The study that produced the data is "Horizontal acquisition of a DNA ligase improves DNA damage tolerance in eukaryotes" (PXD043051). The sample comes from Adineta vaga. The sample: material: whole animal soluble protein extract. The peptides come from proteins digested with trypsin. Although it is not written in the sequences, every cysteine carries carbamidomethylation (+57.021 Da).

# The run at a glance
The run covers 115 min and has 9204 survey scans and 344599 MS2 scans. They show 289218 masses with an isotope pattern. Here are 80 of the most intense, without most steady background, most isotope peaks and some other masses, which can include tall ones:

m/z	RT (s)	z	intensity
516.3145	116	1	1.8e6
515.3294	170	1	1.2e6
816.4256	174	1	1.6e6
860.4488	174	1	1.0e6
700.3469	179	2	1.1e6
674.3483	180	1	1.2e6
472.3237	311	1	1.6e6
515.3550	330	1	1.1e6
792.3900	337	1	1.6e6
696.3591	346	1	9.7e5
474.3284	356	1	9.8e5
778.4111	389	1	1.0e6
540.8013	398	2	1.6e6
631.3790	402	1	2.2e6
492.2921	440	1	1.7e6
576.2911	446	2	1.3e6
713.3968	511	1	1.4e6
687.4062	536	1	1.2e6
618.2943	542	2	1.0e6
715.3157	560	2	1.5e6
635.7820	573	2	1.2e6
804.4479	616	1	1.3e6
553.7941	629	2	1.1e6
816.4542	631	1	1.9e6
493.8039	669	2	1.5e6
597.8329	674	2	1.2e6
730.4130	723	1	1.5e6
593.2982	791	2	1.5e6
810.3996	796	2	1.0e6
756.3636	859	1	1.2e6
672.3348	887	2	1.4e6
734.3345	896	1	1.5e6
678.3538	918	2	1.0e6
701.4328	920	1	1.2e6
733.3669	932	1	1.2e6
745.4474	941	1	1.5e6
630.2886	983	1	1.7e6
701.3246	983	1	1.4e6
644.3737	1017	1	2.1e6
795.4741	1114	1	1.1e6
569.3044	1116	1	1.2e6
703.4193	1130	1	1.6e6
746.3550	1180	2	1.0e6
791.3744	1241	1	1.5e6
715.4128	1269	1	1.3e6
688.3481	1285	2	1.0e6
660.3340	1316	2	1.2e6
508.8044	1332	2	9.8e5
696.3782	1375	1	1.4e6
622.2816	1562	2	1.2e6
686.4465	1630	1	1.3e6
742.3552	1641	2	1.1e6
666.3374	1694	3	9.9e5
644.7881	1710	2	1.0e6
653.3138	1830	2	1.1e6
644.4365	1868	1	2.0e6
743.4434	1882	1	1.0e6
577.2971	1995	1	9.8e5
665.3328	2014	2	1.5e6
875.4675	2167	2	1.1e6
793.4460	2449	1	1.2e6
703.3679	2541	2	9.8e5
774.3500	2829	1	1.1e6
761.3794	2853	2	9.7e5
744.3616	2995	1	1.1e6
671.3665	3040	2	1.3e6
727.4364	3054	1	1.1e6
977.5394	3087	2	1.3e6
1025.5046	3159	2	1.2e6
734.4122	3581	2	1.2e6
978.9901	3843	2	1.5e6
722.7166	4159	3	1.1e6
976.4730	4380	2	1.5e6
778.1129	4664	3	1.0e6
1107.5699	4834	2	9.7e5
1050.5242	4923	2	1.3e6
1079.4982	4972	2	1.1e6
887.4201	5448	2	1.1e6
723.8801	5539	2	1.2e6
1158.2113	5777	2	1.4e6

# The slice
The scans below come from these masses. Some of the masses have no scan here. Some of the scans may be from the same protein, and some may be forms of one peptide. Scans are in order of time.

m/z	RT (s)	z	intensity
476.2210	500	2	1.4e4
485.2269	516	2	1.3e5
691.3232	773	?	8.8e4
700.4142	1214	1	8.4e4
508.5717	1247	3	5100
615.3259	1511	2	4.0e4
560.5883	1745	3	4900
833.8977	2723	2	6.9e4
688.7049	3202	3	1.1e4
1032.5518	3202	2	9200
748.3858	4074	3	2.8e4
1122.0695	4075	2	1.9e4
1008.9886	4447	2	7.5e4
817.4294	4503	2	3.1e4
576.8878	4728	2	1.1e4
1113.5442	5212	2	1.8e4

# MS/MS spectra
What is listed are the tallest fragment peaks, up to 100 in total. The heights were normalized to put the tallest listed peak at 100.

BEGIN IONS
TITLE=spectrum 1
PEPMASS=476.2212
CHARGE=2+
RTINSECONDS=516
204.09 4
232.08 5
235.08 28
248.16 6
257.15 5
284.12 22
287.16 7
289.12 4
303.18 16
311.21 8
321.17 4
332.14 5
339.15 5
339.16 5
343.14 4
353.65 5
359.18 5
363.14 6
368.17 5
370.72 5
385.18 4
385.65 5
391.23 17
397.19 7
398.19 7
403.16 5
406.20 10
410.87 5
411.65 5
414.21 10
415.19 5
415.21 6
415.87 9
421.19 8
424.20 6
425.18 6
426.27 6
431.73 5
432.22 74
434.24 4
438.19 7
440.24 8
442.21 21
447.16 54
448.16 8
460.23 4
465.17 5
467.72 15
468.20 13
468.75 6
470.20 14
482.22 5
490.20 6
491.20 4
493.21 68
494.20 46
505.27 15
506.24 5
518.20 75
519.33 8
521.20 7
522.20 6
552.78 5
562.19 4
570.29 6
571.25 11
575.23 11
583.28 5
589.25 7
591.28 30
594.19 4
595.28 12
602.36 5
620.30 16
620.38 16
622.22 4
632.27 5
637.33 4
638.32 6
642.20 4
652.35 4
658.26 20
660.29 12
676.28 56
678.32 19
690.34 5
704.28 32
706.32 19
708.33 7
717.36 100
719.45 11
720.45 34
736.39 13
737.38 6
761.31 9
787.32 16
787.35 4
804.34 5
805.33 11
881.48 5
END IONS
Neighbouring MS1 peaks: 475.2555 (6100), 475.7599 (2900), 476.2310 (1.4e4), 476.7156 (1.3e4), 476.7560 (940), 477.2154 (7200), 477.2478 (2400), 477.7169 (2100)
Explained peaks: 248.16: y2; 434.24: y3; 505.27: y4; 620.30: y5; 717.36: y6; 359.18: y6^2; 235.08: b2; 332.14: b3; 447.16: b4; 518.20: b5; 704.28: b6; 805.33: b7; 403.16: b7^2; 787.32: b7-H2O; 490.20: a5; 676.28: a6; 284.12: internal-PDA; 470.20: internal-PDAW; 571.25: internal-PDAWT
Assignment: D[-18.0106]HPDAWTK (confidence 90%)
Source protein: Importin N-terminal domain-containing protein (EDS130_LOCUS15797, A0A814I6W0, Adineta ricciae)

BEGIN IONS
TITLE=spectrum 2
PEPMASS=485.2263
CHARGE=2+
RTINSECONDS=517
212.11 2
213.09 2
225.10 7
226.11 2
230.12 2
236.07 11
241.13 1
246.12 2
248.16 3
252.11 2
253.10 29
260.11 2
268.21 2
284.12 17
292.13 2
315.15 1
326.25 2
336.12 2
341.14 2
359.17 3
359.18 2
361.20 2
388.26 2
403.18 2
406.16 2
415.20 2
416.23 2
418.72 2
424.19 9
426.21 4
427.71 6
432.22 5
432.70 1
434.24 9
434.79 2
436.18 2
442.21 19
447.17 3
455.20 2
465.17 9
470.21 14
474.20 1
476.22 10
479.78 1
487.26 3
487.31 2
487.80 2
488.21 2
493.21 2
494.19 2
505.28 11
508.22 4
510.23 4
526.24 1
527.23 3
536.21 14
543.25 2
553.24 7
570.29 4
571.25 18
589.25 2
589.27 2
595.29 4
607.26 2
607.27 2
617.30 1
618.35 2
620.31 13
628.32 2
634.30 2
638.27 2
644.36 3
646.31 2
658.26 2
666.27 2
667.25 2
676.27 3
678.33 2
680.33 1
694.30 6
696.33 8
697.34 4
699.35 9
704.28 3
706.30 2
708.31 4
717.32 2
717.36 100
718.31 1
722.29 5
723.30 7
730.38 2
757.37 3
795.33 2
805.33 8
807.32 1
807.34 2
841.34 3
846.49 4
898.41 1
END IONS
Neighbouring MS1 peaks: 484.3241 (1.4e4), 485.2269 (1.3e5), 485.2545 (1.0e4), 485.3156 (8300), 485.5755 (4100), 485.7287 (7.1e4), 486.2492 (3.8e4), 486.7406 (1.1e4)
Compared with scan 1, the neutral mass is about 18.01 Da heavier. Recurring here: that scan's y2, y3, y4, y5, y6 and y6^2. Shifted by that mass: that scan's b2 to 253.10, b4 to 465.17, b5 to 536.21, b6 to 722.29.
Explained peaks: 248.16: y2; 434.24: y3; 505.28: y4; 620.31: y5; 717.36: y6; 359.18: y6^2; 427.71: y7^2; 253.10: b2; 465.17: b4; 536.21: b5; 722.29: b6; 416.23: y3-H2O; 487.26: y4-H2O; 699.35: y6-H2O; 447.17: b4-H2O; 704.28: b6-H2O; 805.33: b7-H2O; 225.10: a2; 508.22: a5; 694.30: a6; 476.22: precursor-H2O^2; 213.09: internal-PD; 284.12: internal-PDA; 359.17: internal-AWT; 470.21: internal-PDAW; 474.20: internal-DAWT; 571.25: internal-PDAWT
Assignment: DHPDAWTK (confidence 99%)
Source protein: Importin N-terminal domain-containing protein (EDS130_LOCUS15797, A0A814I6W0, Adineta ricciae)

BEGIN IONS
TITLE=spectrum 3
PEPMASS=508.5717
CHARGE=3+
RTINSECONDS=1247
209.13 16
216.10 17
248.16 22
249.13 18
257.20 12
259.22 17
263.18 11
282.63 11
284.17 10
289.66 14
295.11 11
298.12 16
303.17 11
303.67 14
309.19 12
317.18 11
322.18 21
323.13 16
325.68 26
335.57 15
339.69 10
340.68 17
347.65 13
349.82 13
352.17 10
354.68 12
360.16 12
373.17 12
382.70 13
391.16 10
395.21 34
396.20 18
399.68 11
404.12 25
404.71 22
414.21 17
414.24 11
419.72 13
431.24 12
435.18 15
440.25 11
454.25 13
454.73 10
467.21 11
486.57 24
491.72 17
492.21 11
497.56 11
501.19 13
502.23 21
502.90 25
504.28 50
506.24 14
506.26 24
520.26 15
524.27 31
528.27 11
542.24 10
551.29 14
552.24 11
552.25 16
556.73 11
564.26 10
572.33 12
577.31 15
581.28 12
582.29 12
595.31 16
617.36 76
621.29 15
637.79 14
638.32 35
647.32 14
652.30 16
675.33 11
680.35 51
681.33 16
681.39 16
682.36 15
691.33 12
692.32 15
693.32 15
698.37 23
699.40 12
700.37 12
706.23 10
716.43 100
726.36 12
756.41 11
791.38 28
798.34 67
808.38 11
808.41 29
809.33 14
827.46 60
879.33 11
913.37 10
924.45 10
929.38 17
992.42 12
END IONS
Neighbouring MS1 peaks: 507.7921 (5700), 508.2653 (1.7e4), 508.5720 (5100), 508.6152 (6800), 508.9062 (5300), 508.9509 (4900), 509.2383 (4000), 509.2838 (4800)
Explained peaks: 248.16: y2; 524.27: y4; 638.32: y5; 798.34: y6; 399.68: y6^2; 929.38: y7; 726.36: b6; 506.26: y4-H2O; 621.29: y5-NH3; 391.16: y6-NH3^2; 577.31: b5-H2O; 354.68: b6-H2O^2; 435.18: b7-NH3^2; 491.72: b8-H2O^2; 492.21: b8-NH3^2; 556.73: b9-NH3^2; 698.37: a6; 502.90: precursor-NH3^3
Assignment: HLKDTMCNEFTK (confidence 80%) / another sequence or form (confidence 20%)
Source protein: Importin N-terminal domain-containing protein (EDS130_LOCUS15797, A0A814I6W0, Adineta ricciae), if the peptide is right

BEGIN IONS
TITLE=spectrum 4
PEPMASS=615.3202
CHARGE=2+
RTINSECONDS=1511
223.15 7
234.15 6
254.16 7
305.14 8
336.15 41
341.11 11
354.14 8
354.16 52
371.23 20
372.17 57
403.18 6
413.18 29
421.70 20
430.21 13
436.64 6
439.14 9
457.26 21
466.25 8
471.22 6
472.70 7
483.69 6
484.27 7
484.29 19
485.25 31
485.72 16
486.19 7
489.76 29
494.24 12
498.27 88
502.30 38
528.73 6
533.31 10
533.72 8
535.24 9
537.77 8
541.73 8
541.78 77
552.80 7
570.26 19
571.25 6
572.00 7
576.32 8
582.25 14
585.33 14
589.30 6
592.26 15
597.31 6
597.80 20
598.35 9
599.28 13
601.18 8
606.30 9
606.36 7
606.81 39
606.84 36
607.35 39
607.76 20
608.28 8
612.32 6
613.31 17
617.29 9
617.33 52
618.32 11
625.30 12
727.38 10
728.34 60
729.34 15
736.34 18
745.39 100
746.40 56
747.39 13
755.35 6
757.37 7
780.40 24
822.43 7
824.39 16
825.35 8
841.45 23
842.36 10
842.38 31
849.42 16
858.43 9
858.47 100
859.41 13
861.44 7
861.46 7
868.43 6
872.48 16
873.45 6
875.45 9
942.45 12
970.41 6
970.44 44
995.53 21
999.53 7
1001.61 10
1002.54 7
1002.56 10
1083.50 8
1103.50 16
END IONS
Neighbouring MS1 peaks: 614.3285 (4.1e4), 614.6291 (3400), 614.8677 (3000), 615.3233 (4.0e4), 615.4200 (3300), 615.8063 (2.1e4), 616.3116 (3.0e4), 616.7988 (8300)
Explained peaks: 502.30: y4; 617.33: y5; 745.39: y6; 858.47: y7; 995.53: y8; 498.27: y8^2; 541.78: y9^2; 372.17: b3; 485.25: b4; 613.31: b5; 728.34: b6; 842.38: b7; 421.70: b7^2; 970.44: b8; 485.72: b8^2; 371.23: y3-NH3; 484.29: y4-H2O; 727.38: y6-H2O; 489.76: y8-NH3^2; 354.16: b3-H2O; 825.35: b7-NH3; 413.18: b7-NH3^2; 457.26: a4; 942.45: a8; 606.81: precursor-NH3^2; 471.22: internal-LQDN
Assignment: FSHLQDNQIK (confidence 99%)
Source protein: a variant or close relative of Importin N-terminal domain-containing protein (EDS130_LOCUS15797, A0A814I6W0, Adineta ricciae)

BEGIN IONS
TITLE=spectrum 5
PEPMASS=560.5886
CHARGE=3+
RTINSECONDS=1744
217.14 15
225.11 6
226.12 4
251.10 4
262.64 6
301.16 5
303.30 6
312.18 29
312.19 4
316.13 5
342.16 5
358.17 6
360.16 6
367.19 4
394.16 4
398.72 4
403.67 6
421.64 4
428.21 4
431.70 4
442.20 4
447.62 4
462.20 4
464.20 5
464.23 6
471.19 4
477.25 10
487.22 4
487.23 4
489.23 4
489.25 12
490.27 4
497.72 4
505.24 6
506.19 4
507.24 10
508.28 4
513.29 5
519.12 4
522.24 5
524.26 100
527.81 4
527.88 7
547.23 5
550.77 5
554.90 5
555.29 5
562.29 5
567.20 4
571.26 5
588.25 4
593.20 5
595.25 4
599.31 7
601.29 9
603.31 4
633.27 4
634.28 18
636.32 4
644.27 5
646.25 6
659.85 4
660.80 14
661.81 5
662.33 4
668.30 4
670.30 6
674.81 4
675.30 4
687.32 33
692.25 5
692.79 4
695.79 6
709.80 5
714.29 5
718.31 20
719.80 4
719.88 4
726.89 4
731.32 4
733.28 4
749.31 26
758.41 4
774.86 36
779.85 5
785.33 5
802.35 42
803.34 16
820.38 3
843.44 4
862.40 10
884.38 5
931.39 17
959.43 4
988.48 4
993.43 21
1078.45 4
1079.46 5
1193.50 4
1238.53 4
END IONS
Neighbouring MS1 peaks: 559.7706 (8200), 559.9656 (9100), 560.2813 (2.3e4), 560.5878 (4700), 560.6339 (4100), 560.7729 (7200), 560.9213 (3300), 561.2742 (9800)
Explained peaks: 312.18: y2; 524.26: y4; 262.64: y4^2; 687.32: y5; 802.35: y6; 931.39: y7; 1078.45: y8; 660.80: y10^2; 718.31: y11^2; 774.86: y12^2; 360.16: b3; 993.43: b8; 507.24: y4-NH3; 670.30: y5-NH3; 785.33: y6-NH3; 588.25: y9-NH3^2; 709.80: y11-NH3^2; 217.14: a2; 505.24: internal-DKNF; 1079.46: y8 isotope
Assignment: MIDKNFEDYPDHR (confidence 99%)
Source protein: a variant or close relative of Importin N-terminal domain-containing protein (EDS130_LOCUS15797, A0A814I6W0, Adineta ricciae)

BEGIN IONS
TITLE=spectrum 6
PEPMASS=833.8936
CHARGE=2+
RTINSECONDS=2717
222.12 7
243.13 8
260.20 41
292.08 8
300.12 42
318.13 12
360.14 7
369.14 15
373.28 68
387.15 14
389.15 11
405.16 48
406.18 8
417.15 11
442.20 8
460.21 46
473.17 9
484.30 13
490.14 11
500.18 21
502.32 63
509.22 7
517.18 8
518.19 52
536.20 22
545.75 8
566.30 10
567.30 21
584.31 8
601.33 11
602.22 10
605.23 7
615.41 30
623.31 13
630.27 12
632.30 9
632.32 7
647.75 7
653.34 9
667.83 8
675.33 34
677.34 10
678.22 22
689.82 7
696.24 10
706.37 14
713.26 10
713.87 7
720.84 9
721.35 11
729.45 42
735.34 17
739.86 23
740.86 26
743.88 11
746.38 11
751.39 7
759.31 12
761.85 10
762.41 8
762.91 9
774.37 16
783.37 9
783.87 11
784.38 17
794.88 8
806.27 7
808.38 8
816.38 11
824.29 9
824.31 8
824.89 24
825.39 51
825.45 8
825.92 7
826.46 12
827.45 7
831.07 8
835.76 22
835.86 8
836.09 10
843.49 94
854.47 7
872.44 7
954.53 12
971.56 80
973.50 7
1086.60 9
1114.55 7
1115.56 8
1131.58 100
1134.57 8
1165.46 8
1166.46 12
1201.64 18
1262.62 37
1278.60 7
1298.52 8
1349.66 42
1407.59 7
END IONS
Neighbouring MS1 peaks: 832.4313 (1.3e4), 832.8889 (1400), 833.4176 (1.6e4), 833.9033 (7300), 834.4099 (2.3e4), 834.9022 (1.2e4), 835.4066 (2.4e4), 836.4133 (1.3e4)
Explained peaks: 260.20: y2; 373.28: y3; 502.32: y4; 615.41: y5; 729.45: y6; 843.49: y7; 971.56: y8; 1131.58: y9; 566.30: y9^2; 1262.62: y10; 1349.66: y11; 675.33: y11^2; 739.86: y12^2; 783.37: y13^2; 318.13: b3; 405.16: b4; 536.20: b5; 696.24: b6; 824.29: b7; 1165.46: b10; 1407.59: b12; 826.46: y7-NH3; 954.53: y8-NH3; 623.31: y10-NH3^2; 774.37: y13-H2O^2; 300.12: b3-H2O; 387.15: b4-H2O; 518.19: b5-H2O; 678.22: b6-H2O; 824.89: precursor-H2O^2; 825.39: precursor-NH3^2; 243.13: internal-LE; 517.18: internal-CQNN; 783.87: y13^2 isotope; 784.38: y13^2 2nd isotope
Assignment: TSESMCQNNLEILK (confidence 99%)
Source protein: Importin N-terminal domain-containing protein (EDS130_LOCUS15797, A0A814I6W0, Adineta ricciae)

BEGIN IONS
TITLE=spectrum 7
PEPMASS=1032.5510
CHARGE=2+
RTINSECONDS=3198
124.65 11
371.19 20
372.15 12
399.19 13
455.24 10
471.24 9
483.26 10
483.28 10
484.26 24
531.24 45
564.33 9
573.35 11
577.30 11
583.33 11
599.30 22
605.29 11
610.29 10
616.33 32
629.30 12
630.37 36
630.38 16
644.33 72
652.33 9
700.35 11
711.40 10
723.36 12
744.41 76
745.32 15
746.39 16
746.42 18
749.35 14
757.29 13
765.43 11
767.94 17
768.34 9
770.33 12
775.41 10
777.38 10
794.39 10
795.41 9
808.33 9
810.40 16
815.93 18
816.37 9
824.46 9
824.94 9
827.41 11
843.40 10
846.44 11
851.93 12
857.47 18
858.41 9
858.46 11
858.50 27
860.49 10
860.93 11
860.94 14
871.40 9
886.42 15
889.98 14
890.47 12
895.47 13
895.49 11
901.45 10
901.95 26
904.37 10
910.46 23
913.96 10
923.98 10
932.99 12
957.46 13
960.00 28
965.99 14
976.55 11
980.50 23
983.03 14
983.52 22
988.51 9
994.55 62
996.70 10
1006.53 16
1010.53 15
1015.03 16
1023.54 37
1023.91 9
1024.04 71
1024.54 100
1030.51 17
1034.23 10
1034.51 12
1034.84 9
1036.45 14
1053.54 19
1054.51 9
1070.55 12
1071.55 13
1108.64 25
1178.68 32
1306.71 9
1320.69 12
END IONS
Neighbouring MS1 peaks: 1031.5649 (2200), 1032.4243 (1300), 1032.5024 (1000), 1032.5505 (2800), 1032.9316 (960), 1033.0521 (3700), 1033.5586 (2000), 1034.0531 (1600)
Explained peaks: 630.38: y6; 824.46: y15^2; 983.03: y18^2; 531.24: b5; 644.33: b6; 957.46: b9; 1070.55: b10; 1320.69: b12; 846.44: b16^2; 976.55: y9-H2O; 399.19: b4-H2O; 652.33: b12-NH3^2; 616.33: a6; 1024.04: precursor-NH3^2; 983.52: y18^2 isotope; 1024.54: precursor-NH3^2 isotope; 1071.55: b10 isotope
Assignment: VTSENINQAIHINGSIVVK[+27.9949] (confidence 85%) / another sequence or form (confidence 15%)
Source protein: a variant or close relative of Importin N-terminal domain-containing protein (EDS130_LOCUS15797, A0A814I6W0, Adineta ricciae)

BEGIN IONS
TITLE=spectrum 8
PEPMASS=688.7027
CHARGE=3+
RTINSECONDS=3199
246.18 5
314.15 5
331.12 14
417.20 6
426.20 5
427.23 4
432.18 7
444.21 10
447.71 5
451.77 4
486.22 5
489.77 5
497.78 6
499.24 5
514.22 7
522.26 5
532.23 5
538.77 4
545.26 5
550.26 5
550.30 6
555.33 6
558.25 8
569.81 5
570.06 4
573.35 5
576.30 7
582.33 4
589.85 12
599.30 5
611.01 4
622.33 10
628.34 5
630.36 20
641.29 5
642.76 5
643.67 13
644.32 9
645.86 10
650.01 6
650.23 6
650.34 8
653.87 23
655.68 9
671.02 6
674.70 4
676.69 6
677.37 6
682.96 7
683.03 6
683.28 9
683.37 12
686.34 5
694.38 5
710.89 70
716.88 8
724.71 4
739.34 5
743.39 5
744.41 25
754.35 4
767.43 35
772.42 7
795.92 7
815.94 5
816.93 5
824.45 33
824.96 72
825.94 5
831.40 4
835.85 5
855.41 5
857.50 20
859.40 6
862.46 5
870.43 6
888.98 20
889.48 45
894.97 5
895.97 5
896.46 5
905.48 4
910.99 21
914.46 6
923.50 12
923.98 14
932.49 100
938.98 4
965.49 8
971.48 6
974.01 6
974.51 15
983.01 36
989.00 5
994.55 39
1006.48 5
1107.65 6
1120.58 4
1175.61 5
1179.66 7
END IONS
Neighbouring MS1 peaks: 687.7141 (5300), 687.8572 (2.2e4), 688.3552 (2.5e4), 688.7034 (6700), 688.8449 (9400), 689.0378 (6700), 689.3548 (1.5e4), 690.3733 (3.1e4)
Same neutral mass as scan 7, in a different charge state and at about the same time. A modification may sit on another residue here, which would move the fragments between the two sites. Shared peaks include that scan's b6, y15^2 and y18^2.
Explained peaks: 246.18: y2; 573.35: y5; 744.41: y7; 857.50: y8; 994.55: y9; 497.78: y9^2; 1107.65: y10; 589.85: y11^2; 653.87: y12^2; 710.89: y13^2; 767.43: y14^2; 824.45: y15^2; 888.98: y16^2; 932.49: y17^2; 983.01: y18^2; 655.68: y18^3; 417.20: b4; 644.32: b6; 815.94: y15-NH3^2; 923.50: y17-H2O^2; 923.98: y17-NH3^2; 974.01: y18-H2O^2; 974.51: y18-NH3^2; 514.22: b5-NH3; 683.03: precursor-NH3^3; 314.15: internal-NQA; 331.12: internal-SEN; 683.37: precursor-NH3^3 isotope
Assignment: VTSENINQAIHINGS[+27.9949]IVVK (confidence 85%) / another sequence or form (confidence 15%)
Source protein: a variant or close relative of Importin N-terminal domain-containing protein (EDS130_LOCUS15797, A0A814I6W0, Adineta ricciae)

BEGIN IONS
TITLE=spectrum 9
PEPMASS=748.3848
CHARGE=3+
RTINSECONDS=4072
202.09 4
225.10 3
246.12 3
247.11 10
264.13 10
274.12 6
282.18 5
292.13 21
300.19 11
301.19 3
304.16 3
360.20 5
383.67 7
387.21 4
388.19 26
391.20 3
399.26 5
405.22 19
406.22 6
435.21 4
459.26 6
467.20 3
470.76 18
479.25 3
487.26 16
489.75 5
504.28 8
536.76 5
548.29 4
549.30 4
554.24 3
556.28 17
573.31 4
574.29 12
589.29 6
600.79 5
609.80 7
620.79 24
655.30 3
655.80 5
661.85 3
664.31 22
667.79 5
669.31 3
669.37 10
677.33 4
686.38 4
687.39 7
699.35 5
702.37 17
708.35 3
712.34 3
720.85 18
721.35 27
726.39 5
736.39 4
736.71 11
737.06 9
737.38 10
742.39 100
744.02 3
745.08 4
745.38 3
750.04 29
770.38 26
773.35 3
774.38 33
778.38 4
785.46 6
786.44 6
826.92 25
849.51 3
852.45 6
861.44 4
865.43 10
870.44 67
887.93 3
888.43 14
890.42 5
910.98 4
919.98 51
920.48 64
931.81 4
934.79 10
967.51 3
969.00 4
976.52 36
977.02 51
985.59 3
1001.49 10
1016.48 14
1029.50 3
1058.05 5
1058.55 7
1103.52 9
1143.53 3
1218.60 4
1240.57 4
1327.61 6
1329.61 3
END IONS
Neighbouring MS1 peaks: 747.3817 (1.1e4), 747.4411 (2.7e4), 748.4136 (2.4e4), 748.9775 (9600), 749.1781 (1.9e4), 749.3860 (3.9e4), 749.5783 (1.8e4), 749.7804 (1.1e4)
Explained peaks: 304.16: y2; 435.21: y3; 548.29: y4; 677.33: y5; 774.38: y6; 888.43: y7; 1016.48: y8; 1103.52: y9; 1240.57: y10; 620.79: y10^2; 1327.61: y11; 664.31: y11^2; 720.85: y12^2; 770.38: y13^2; 826.92: y14^2; 870.44: y15^2; 919.98: y16^2; 976.52: y17^2; 1058.05: y18^2; 292.13: b2; 405.22: b3; 504.28: b4; 655.30: y11-H2O^2; 655.80: y11-NH3^2; 712.34: y12-NH3^2; 861.44: y15-H2O^2; 910.98: y16-H2O^2; 967.51: y17-H2O^2; 274.12: b2-H2O; 387.21: b3-H2O; 388.19: b3-NH3; 487.26: b4-NH3; 573.31: b5-H2O; 574.29: b5-NH3; 686.38: b6-H2O; 785.46: b7-H2O; 786.44: b7-NH3; 669.37: b12-H2O^2; 726.39: b13-H2O^2; 264.13: a2; 742.39: precursor-H2O^3; 225.10: internal-SH; 282.18: internal-IVS-H2O; 300.19: internal-IVS; 399.26: internal-VSLV; 467.20: internal-HSQN; 721.35: y12^2 isotope; 920.48: y16^2 isotope; 977.02: y17^2 isotope; 1058.55: y18^2 isotope
Assignment: QYIVSLVISHSQNPELMER (confidence 99%)
Source protein: Importin N-terminal domain-containing protein (EDS130_LOCUS15797, A0A814I6W0, Adineta ricciae)

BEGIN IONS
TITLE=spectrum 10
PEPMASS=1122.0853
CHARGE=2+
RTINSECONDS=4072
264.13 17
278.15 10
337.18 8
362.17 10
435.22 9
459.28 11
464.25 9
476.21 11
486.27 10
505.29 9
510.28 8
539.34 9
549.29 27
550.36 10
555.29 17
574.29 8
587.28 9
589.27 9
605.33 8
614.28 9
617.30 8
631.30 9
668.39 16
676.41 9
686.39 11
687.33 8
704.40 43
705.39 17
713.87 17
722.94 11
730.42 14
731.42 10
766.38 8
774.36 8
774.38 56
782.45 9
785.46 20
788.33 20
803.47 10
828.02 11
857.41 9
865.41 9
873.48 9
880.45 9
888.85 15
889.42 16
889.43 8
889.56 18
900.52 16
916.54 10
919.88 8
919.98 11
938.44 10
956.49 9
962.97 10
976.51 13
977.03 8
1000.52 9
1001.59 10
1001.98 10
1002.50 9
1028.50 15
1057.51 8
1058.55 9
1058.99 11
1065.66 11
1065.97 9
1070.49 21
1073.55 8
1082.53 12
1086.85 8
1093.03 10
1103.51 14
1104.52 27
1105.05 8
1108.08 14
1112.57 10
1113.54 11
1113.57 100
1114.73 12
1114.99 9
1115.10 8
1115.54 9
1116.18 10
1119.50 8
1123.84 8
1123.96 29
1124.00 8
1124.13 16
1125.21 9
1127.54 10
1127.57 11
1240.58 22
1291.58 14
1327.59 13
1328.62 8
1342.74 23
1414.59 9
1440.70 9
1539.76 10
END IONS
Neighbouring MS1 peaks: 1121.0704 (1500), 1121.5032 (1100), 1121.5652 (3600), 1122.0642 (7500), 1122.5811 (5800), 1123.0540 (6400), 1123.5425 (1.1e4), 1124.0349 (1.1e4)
Same neutral mass as scan 9, at another charge and at about the same time. The peaks in common include scan 9's y6, y9, y10, y11, y16^2 and y17^2.
Explained peaks: 774.38: y6; 1103.51: y9; 1240.58: y10; 1327.59: y11; 1440.70: y12; 1539.76: y13; 919.98: y16^2; 976.51: y17^2; 704.40: b6; 803.47: b7; 916.54: b8; 486.27: b4-H2O; 574.29: b5-NH3; 686.39: b6-H2O; 785.46: b7-H2O; 605.33: b11-H2O^2; 676.41: a6; 1113.57: precursor-NH3^2
Assignment: QYIVSLVISHSQNPELMER (confidence 90%)
Source protein: Importin N-terminal domain-containing protein (EDS130_LOCUS15797, A0A814I6W0, Adineta ricciae)

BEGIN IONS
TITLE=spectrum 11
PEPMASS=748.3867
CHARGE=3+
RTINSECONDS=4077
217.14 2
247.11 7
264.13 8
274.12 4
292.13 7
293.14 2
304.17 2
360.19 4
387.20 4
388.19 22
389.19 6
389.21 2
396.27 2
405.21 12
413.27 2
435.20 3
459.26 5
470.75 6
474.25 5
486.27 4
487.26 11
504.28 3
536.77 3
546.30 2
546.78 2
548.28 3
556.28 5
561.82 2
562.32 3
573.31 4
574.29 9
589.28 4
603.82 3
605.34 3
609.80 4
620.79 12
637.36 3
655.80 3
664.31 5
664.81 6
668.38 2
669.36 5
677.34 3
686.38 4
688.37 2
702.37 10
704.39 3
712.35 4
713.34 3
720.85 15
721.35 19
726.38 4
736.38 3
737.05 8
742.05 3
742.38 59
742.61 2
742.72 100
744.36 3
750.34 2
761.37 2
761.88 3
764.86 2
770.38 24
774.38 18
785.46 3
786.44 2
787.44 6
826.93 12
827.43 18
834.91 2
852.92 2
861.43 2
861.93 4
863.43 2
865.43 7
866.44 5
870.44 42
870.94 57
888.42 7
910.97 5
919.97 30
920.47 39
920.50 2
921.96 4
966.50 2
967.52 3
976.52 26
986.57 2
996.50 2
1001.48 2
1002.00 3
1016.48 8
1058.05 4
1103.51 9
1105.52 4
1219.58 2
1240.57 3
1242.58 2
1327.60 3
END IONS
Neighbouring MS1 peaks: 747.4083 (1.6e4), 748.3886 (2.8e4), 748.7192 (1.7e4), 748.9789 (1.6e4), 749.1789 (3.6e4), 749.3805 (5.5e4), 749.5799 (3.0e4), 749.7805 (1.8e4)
Same precursor as scan 9 and at about the same time. The peaks in common include that scan's y11^2, y12^2, y13^2, y14^2, y15^2, y16^2, y17^2 and y18^2.
Explained peaks: 304.17: y2; 435.20: y3; 548.28: y4; 677.34: y5; 774.38: y6; 888.42: y7; 1016.48: y8; 1103.51: y9; 1240.57: y10; 620.79: y10^2; 1327.60: y11; 664.31: y11^2; 720.85: y12^2; 770.38: y13^2; 826.93: y14^2; 870.44: y15^2; 919.97: y16^2; 976.52: y17^2; 1058.05: y18^2; 292.13: b2; 405.21: b3; 504.28: b4; 704.39: b6; 655.80: y11-NH3^2; 761.37: y13-H2O^2; 761.88: y13-NH3^2; 861.43: y15-H2O^2; 861.93: y15-NH3^2; 910.97: y16-H2O^2; 967.52: y17-H2O^2; 274.12: b2-H2O; 387.20: b3-H2O; 388.19: b3-NH3; 486.27: b4-H2O; 487.26: b4-NH3; 573.31: b5-H2O; 574.29: b5-NH3; 686.38: b6-H2O; 785.46: b7-H2O; 786.44: b7-NH3; 561.82: b10-H2O^2; 605.34: b11-H2O^2; 669.36: b12-H2O^2; 726.38: b13-H2O^2; 264.13: a2; 742.38: precursor-H2O^3; 742.72: precursor-NH3^3; 413.27: internal-IVSL; 562.32: b10-H2O^2 isotope; 664.81: y11^2 isotope; 721.35: y12^2 isotope; 827.43: y14^2 isotope; 870.94: y15^2 isotope; 920.47: y16^2 isotope
Assignment: QYIVSLVISHSQNPELMER (confidence 99%)
Source protein: Importin N-terminal domain-containing protein (EDS130_LOCUS15797, A0A814I6W0, Adineta ricciae)

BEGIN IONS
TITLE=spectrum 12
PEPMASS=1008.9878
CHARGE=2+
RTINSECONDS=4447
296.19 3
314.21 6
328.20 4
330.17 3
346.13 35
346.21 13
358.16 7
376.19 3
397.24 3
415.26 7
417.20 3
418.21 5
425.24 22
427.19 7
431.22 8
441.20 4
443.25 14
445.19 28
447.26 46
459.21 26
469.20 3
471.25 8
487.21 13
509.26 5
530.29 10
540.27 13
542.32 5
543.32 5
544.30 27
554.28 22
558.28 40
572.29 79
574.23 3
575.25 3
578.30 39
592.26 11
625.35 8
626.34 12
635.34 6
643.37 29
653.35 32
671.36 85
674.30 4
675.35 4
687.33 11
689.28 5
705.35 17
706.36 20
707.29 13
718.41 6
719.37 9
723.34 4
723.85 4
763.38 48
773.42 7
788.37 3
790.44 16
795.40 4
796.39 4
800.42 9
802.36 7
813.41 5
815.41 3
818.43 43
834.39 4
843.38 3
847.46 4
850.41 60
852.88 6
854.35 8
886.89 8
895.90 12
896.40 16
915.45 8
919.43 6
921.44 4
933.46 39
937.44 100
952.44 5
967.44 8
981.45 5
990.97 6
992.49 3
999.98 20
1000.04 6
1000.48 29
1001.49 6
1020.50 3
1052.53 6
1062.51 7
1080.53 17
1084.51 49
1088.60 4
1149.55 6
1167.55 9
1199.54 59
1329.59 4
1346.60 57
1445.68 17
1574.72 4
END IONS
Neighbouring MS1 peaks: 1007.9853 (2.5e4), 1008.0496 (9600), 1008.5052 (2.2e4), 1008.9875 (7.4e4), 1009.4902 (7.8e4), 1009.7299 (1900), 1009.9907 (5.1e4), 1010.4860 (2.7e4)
Explained peaks: 346.21: y3; 447.26: y4; 578.30: y5; 706.36: y6; 763.38: y7; 850.41: y8; 937.44: y9; 1084.51: y10; 1199.54: y11; 1346.60: y12; 1445.68: y13; 723.34: y13^2; 1574.72: y14; 895.90: y16^2; 952.44: y17^2; 314.21: b3; 443.25: b4; 572.29: b5; 671.36: b6; 818.43: b7; 933.46: b8; 1080.53: b9; 1167.55: b10; 919.43: y9-H2O; 843.38: y15-H2O^2; 886.89: y16-H2O^2; 425.24: b4-H2O; 554.28: b5-H2O; 653.35: b6-H2O; 800.42: b7-H2O; 915.45: b8-H2O; 1062.51: b9-H2O; 1149.55: b10-H2O; 415.26: a4; 544.30: a5; 643.37: a6; 790.44: a7; 1052.53: a9; 999.98: precursor-H2O^2; 1000.48: precursor-NH3^2; 330.17: internal-LSE; 346.13: internal-SEE; 358.16: internal-EEV; 376.19: internal-EVF; 445.19: internal-SEEV; 459.21: internal-LSEE; 896.40: y16^2 isotope
Assignment: LLSEEVFDFSSGQMTQAK (confidence 99%)
Source protein: Importin N-terminal domain-containing protein (EDS130_LOCUS15797, A0A814I6W0, Adineta ricciae)

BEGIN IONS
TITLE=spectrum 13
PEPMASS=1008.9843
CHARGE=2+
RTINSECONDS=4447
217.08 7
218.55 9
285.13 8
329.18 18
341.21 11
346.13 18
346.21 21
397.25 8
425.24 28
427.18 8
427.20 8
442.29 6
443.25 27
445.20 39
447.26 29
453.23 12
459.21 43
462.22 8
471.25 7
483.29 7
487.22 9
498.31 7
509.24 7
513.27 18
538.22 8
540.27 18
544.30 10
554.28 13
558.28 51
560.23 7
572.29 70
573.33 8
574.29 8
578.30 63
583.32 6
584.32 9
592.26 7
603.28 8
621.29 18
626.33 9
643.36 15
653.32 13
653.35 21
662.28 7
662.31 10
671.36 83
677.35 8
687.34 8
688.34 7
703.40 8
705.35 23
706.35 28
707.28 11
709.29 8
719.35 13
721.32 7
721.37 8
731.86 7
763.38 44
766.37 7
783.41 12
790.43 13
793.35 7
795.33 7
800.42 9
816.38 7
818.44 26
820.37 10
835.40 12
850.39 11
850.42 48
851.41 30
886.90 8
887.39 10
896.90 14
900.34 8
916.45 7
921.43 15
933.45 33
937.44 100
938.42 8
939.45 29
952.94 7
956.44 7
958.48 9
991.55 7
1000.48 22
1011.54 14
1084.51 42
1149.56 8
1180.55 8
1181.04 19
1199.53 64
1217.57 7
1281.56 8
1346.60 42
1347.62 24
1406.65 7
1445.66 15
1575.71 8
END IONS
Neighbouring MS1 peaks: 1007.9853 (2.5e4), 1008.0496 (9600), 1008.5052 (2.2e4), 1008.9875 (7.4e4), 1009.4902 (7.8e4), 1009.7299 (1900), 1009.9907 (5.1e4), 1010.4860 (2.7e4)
Same precursor as scan 12 and at about the same time. The peaks in common include scan 12's y6, y7, y8, y9, y10, y11, y12 and y13.
Explained peaks: 346.21: y3; 447.26: y4; 578.30: y5; 706.35: y6; 763.38: y7; 850.42: y8; 937.44: y9; 1084.51: y10; 1199.53: y11; 1346.60: y12; 1445.66: y13; 443.25: b4; 572.29: b5; 671.36: b6; 818.44: b7; 933.45: b8; 329.18: y3-NH3; 688.34: y6-H2O; 886.90: y16-H2O^2; 887.39: y16-NH3^2; 425.24: b4-H2O; 554.28: b5-H2O; 653.35: b6-H2O; 800.42: b7-H2O; 1149.56: b10-H2O; 544.30: a5; 643.36: a6; 790.43: a7; 1000.48: precursor-NH3^2; 217.08: internal-SE; 346.13: internal-SEE; 459.21: internal-LSEE; 509.24: internal-VFDF
Assignment: LLSEEVFDFSSGQMTQAK (confidence 99%)
Source protein: Importin N-terminal domain-containing protein (EDS130_LOCUS15797, A0A814I6W0, Adineta ricciae)

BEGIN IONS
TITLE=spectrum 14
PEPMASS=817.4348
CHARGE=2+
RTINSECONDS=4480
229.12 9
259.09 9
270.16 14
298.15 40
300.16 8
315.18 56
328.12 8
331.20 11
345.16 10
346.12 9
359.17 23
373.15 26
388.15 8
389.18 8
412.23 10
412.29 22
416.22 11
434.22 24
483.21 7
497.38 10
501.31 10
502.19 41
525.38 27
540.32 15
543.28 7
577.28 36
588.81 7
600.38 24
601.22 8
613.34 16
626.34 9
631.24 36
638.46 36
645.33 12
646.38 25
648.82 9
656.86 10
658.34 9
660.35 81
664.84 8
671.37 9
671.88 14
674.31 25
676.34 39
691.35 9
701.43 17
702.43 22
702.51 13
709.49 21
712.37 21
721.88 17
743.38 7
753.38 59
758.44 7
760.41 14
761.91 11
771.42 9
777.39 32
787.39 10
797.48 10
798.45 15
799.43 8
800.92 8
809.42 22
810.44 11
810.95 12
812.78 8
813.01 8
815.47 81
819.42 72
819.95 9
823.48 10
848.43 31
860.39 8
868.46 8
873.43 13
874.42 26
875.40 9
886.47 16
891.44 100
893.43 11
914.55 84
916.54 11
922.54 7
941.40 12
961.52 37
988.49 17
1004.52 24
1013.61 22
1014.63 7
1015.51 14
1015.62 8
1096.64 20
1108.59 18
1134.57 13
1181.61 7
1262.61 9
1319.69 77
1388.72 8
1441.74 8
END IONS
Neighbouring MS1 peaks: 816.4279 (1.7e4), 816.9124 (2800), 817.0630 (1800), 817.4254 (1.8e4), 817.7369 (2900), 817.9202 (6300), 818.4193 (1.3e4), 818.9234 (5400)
Explained peaks: 434.22: y4; 646.38: y6; 848.43: y8; 961.52: y9; 1108.59: y10; 1319.69: y12; 660.35: y12^2; 753.38: y13^2; 315.18: b2; 412.23: b3; 988.49: b8; 416.22: y4-H2O; 298.15: b2-NH3; 300.16: internal-VEA; 359.17: internal-PNF; 674.31: internal-PNFISD
Assignment: KWPNFISDIVEASK (confidence 99%)
Source protein: Importin N-terminal domain-containing protein (EDS130_LOCUS15797, A0A814I6W0, Adineta ricciae)

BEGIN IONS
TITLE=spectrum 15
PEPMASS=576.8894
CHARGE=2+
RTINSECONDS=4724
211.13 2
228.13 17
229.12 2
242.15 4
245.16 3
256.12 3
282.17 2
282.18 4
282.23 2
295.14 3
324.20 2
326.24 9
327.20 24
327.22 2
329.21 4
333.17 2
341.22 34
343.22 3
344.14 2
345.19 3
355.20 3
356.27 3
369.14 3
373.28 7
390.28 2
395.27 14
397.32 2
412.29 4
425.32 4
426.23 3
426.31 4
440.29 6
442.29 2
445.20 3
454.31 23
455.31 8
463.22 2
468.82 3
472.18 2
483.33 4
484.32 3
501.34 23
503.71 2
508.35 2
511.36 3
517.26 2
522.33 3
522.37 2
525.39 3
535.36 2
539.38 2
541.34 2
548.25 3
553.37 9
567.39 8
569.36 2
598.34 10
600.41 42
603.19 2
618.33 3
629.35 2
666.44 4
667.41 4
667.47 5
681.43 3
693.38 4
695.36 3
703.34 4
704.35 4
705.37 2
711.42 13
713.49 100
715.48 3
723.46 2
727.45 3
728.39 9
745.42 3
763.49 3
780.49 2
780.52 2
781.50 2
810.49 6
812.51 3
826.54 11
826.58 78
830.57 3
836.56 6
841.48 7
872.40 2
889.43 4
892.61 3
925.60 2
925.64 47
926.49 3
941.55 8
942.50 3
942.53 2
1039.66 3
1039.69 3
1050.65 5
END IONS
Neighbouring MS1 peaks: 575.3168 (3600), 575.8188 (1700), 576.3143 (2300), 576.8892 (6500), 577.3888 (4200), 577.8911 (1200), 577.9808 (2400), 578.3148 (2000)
Explained peaks: 373.28: y3; 501.34: y4; 600.41: y5; 713.49: y6; 826.58: y7; 925.64: y8; 1039.69: y9; 228.13: b2; 327.20: b3; 440.29: b4; 553.37: b5; 483.33: y4-H2O; 484.32: y4-NH3; 535.36: b5-H2O; 326.24: internal-VIL; 341.22: internal-LVQ
Assignment: LNVILVQILK (confidence 99%)
Source protein: Importin N-terminal domain-containing protein (EDS130_LOCUS15797, A0A814I6W0, Adineta ricciae)

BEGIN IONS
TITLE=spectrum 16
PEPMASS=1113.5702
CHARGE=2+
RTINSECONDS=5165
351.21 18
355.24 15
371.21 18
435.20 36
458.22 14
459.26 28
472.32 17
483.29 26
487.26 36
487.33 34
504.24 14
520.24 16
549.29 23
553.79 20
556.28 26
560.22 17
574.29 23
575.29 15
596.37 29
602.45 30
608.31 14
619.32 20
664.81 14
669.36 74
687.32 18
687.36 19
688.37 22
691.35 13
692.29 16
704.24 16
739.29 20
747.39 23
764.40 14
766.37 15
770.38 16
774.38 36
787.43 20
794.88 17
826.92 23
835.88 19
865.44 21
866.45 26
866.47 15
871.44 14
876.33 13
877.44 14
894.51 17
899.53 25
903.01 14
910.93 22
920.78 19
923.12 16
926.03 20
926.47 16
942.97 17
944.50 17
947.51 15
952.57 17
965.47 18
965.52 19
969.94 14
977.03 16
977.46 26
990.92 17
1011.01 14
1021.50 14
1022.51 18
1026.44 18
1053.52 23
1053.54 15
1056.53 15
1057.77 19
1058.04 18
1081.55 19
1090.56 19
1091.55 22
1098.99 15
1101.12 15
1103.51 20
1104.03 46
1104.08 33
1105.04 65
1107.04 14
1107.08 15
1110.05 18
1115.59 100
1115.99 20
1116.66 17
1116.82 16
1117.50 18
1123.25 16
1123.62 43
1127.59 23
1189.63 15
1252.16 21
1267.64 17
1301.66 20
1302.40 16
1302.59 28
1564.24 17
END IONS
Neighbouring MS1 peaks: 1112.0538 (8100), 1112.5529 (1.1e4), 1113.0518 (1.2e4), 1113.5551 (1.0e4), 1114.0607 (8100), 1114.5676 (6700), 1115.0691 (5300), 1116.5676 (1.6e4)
Compared with scan 9, this peptide measures about 17.01 Da lighter. Shared peaks include that scan's y3, y6, y9, y13^2, y14^2 and y18^2.
Explained peaks: 435.20: y3; 774.38: y6; 1103.51: y9; 770.38: y13^2; 826.92: y14^2; 1058.04: y18^2; 487.26: b4; 574.29: b5; 687.36: b6; 899.53: b8; 1123.62: b10; 556.28: b5-H2O; 669.36: b6-H2O; 553.79: b10-NH3^2; 459.26: a4; 1105.04: precursor-NH3^2
Assignment: [-17.0265]-QYIVSLVISHSQNPELMER (confidence 90%)
Source protein: Importin N-terminal domain-containing protein (EDS130_LOCUS15797, A0A814I6W0, Adineta ricciae)

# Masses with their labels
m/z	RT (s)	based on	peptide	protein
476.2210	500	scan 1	D[-18.0106]HPDAWTK	Importin N-terminal domain-containing protein (A0A814I6W0)
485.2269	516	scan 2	DHPDAWTK	Importin N-terminal domain-containing protein (A0A814I6W0)
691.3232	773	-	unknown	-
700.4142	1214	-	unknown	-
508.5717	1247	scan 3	HLKDTMCNEFTK (uncertain)	Importin N-terminal domain-containing protein (A0A814I6W0), if the peptide is right
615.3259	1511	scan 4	FSHLQDNQIK	a variant or close relative of Importin N-terminal domain-containing protein (A0A814I6W0)
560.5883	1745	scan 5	MIDKNFEDYPDHR	a variant or close relative of Importin N-terminal domain-containing protein (A0A814I6W0)
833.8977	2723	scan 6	TSESMCQNNLEILK	Importin N-terminal domain-containing protein (A0A814I6W0)
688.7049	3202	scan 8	VTSENINQAIHINGS[+27.9949]IVVK	a variant or close relative of Importin N-terminal domain-containing protein (A0A814I6W0)
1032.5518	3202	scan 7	VTSENINQAIHINGSIVVK[+27.9949]	a variant or close relative of Importin N-terminal domain-containing protein (A0A814I6W0)
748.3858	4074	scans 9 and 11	QYIVSLVISHSQNPELMER	Importin N-terminal domain-containing protein (A0A814I6W0)
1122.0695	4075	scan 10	QYIVSLVISHSQNPELMER	Importin N-terminal domain-containing protein (A0A814I6W0)
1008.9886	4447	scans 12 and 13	LLSEEVFDFSSGQMTQAK	Importin N-terminal domain-containing protein (A0A814I6W0)
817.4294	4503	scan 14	KWPNFISDIVEASK	Importin N-terminal domain-containing protein (A0A814I6W0)
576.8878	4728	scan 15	LNVILVQILK	Importin N-terminal domain-containing protein (A0A814I6W0)
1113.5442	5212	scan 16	[-17.0265]-QYIVSLVISHSQNPELMER	Importin N-terminal domain-containing protein (A0A814I6W0)

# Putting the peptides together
- Scans 1, 2, 4, 5, 6, 7, 8, 9, 10, 11, 12, 13, 14, 15 and 16: 9 peptides of Importin N-terminal domain-containing protein (EDS130_LOCUS15797, A0A814I6W0, Adineta ricciae) or of its close relatives. Scan 3 may belong here too.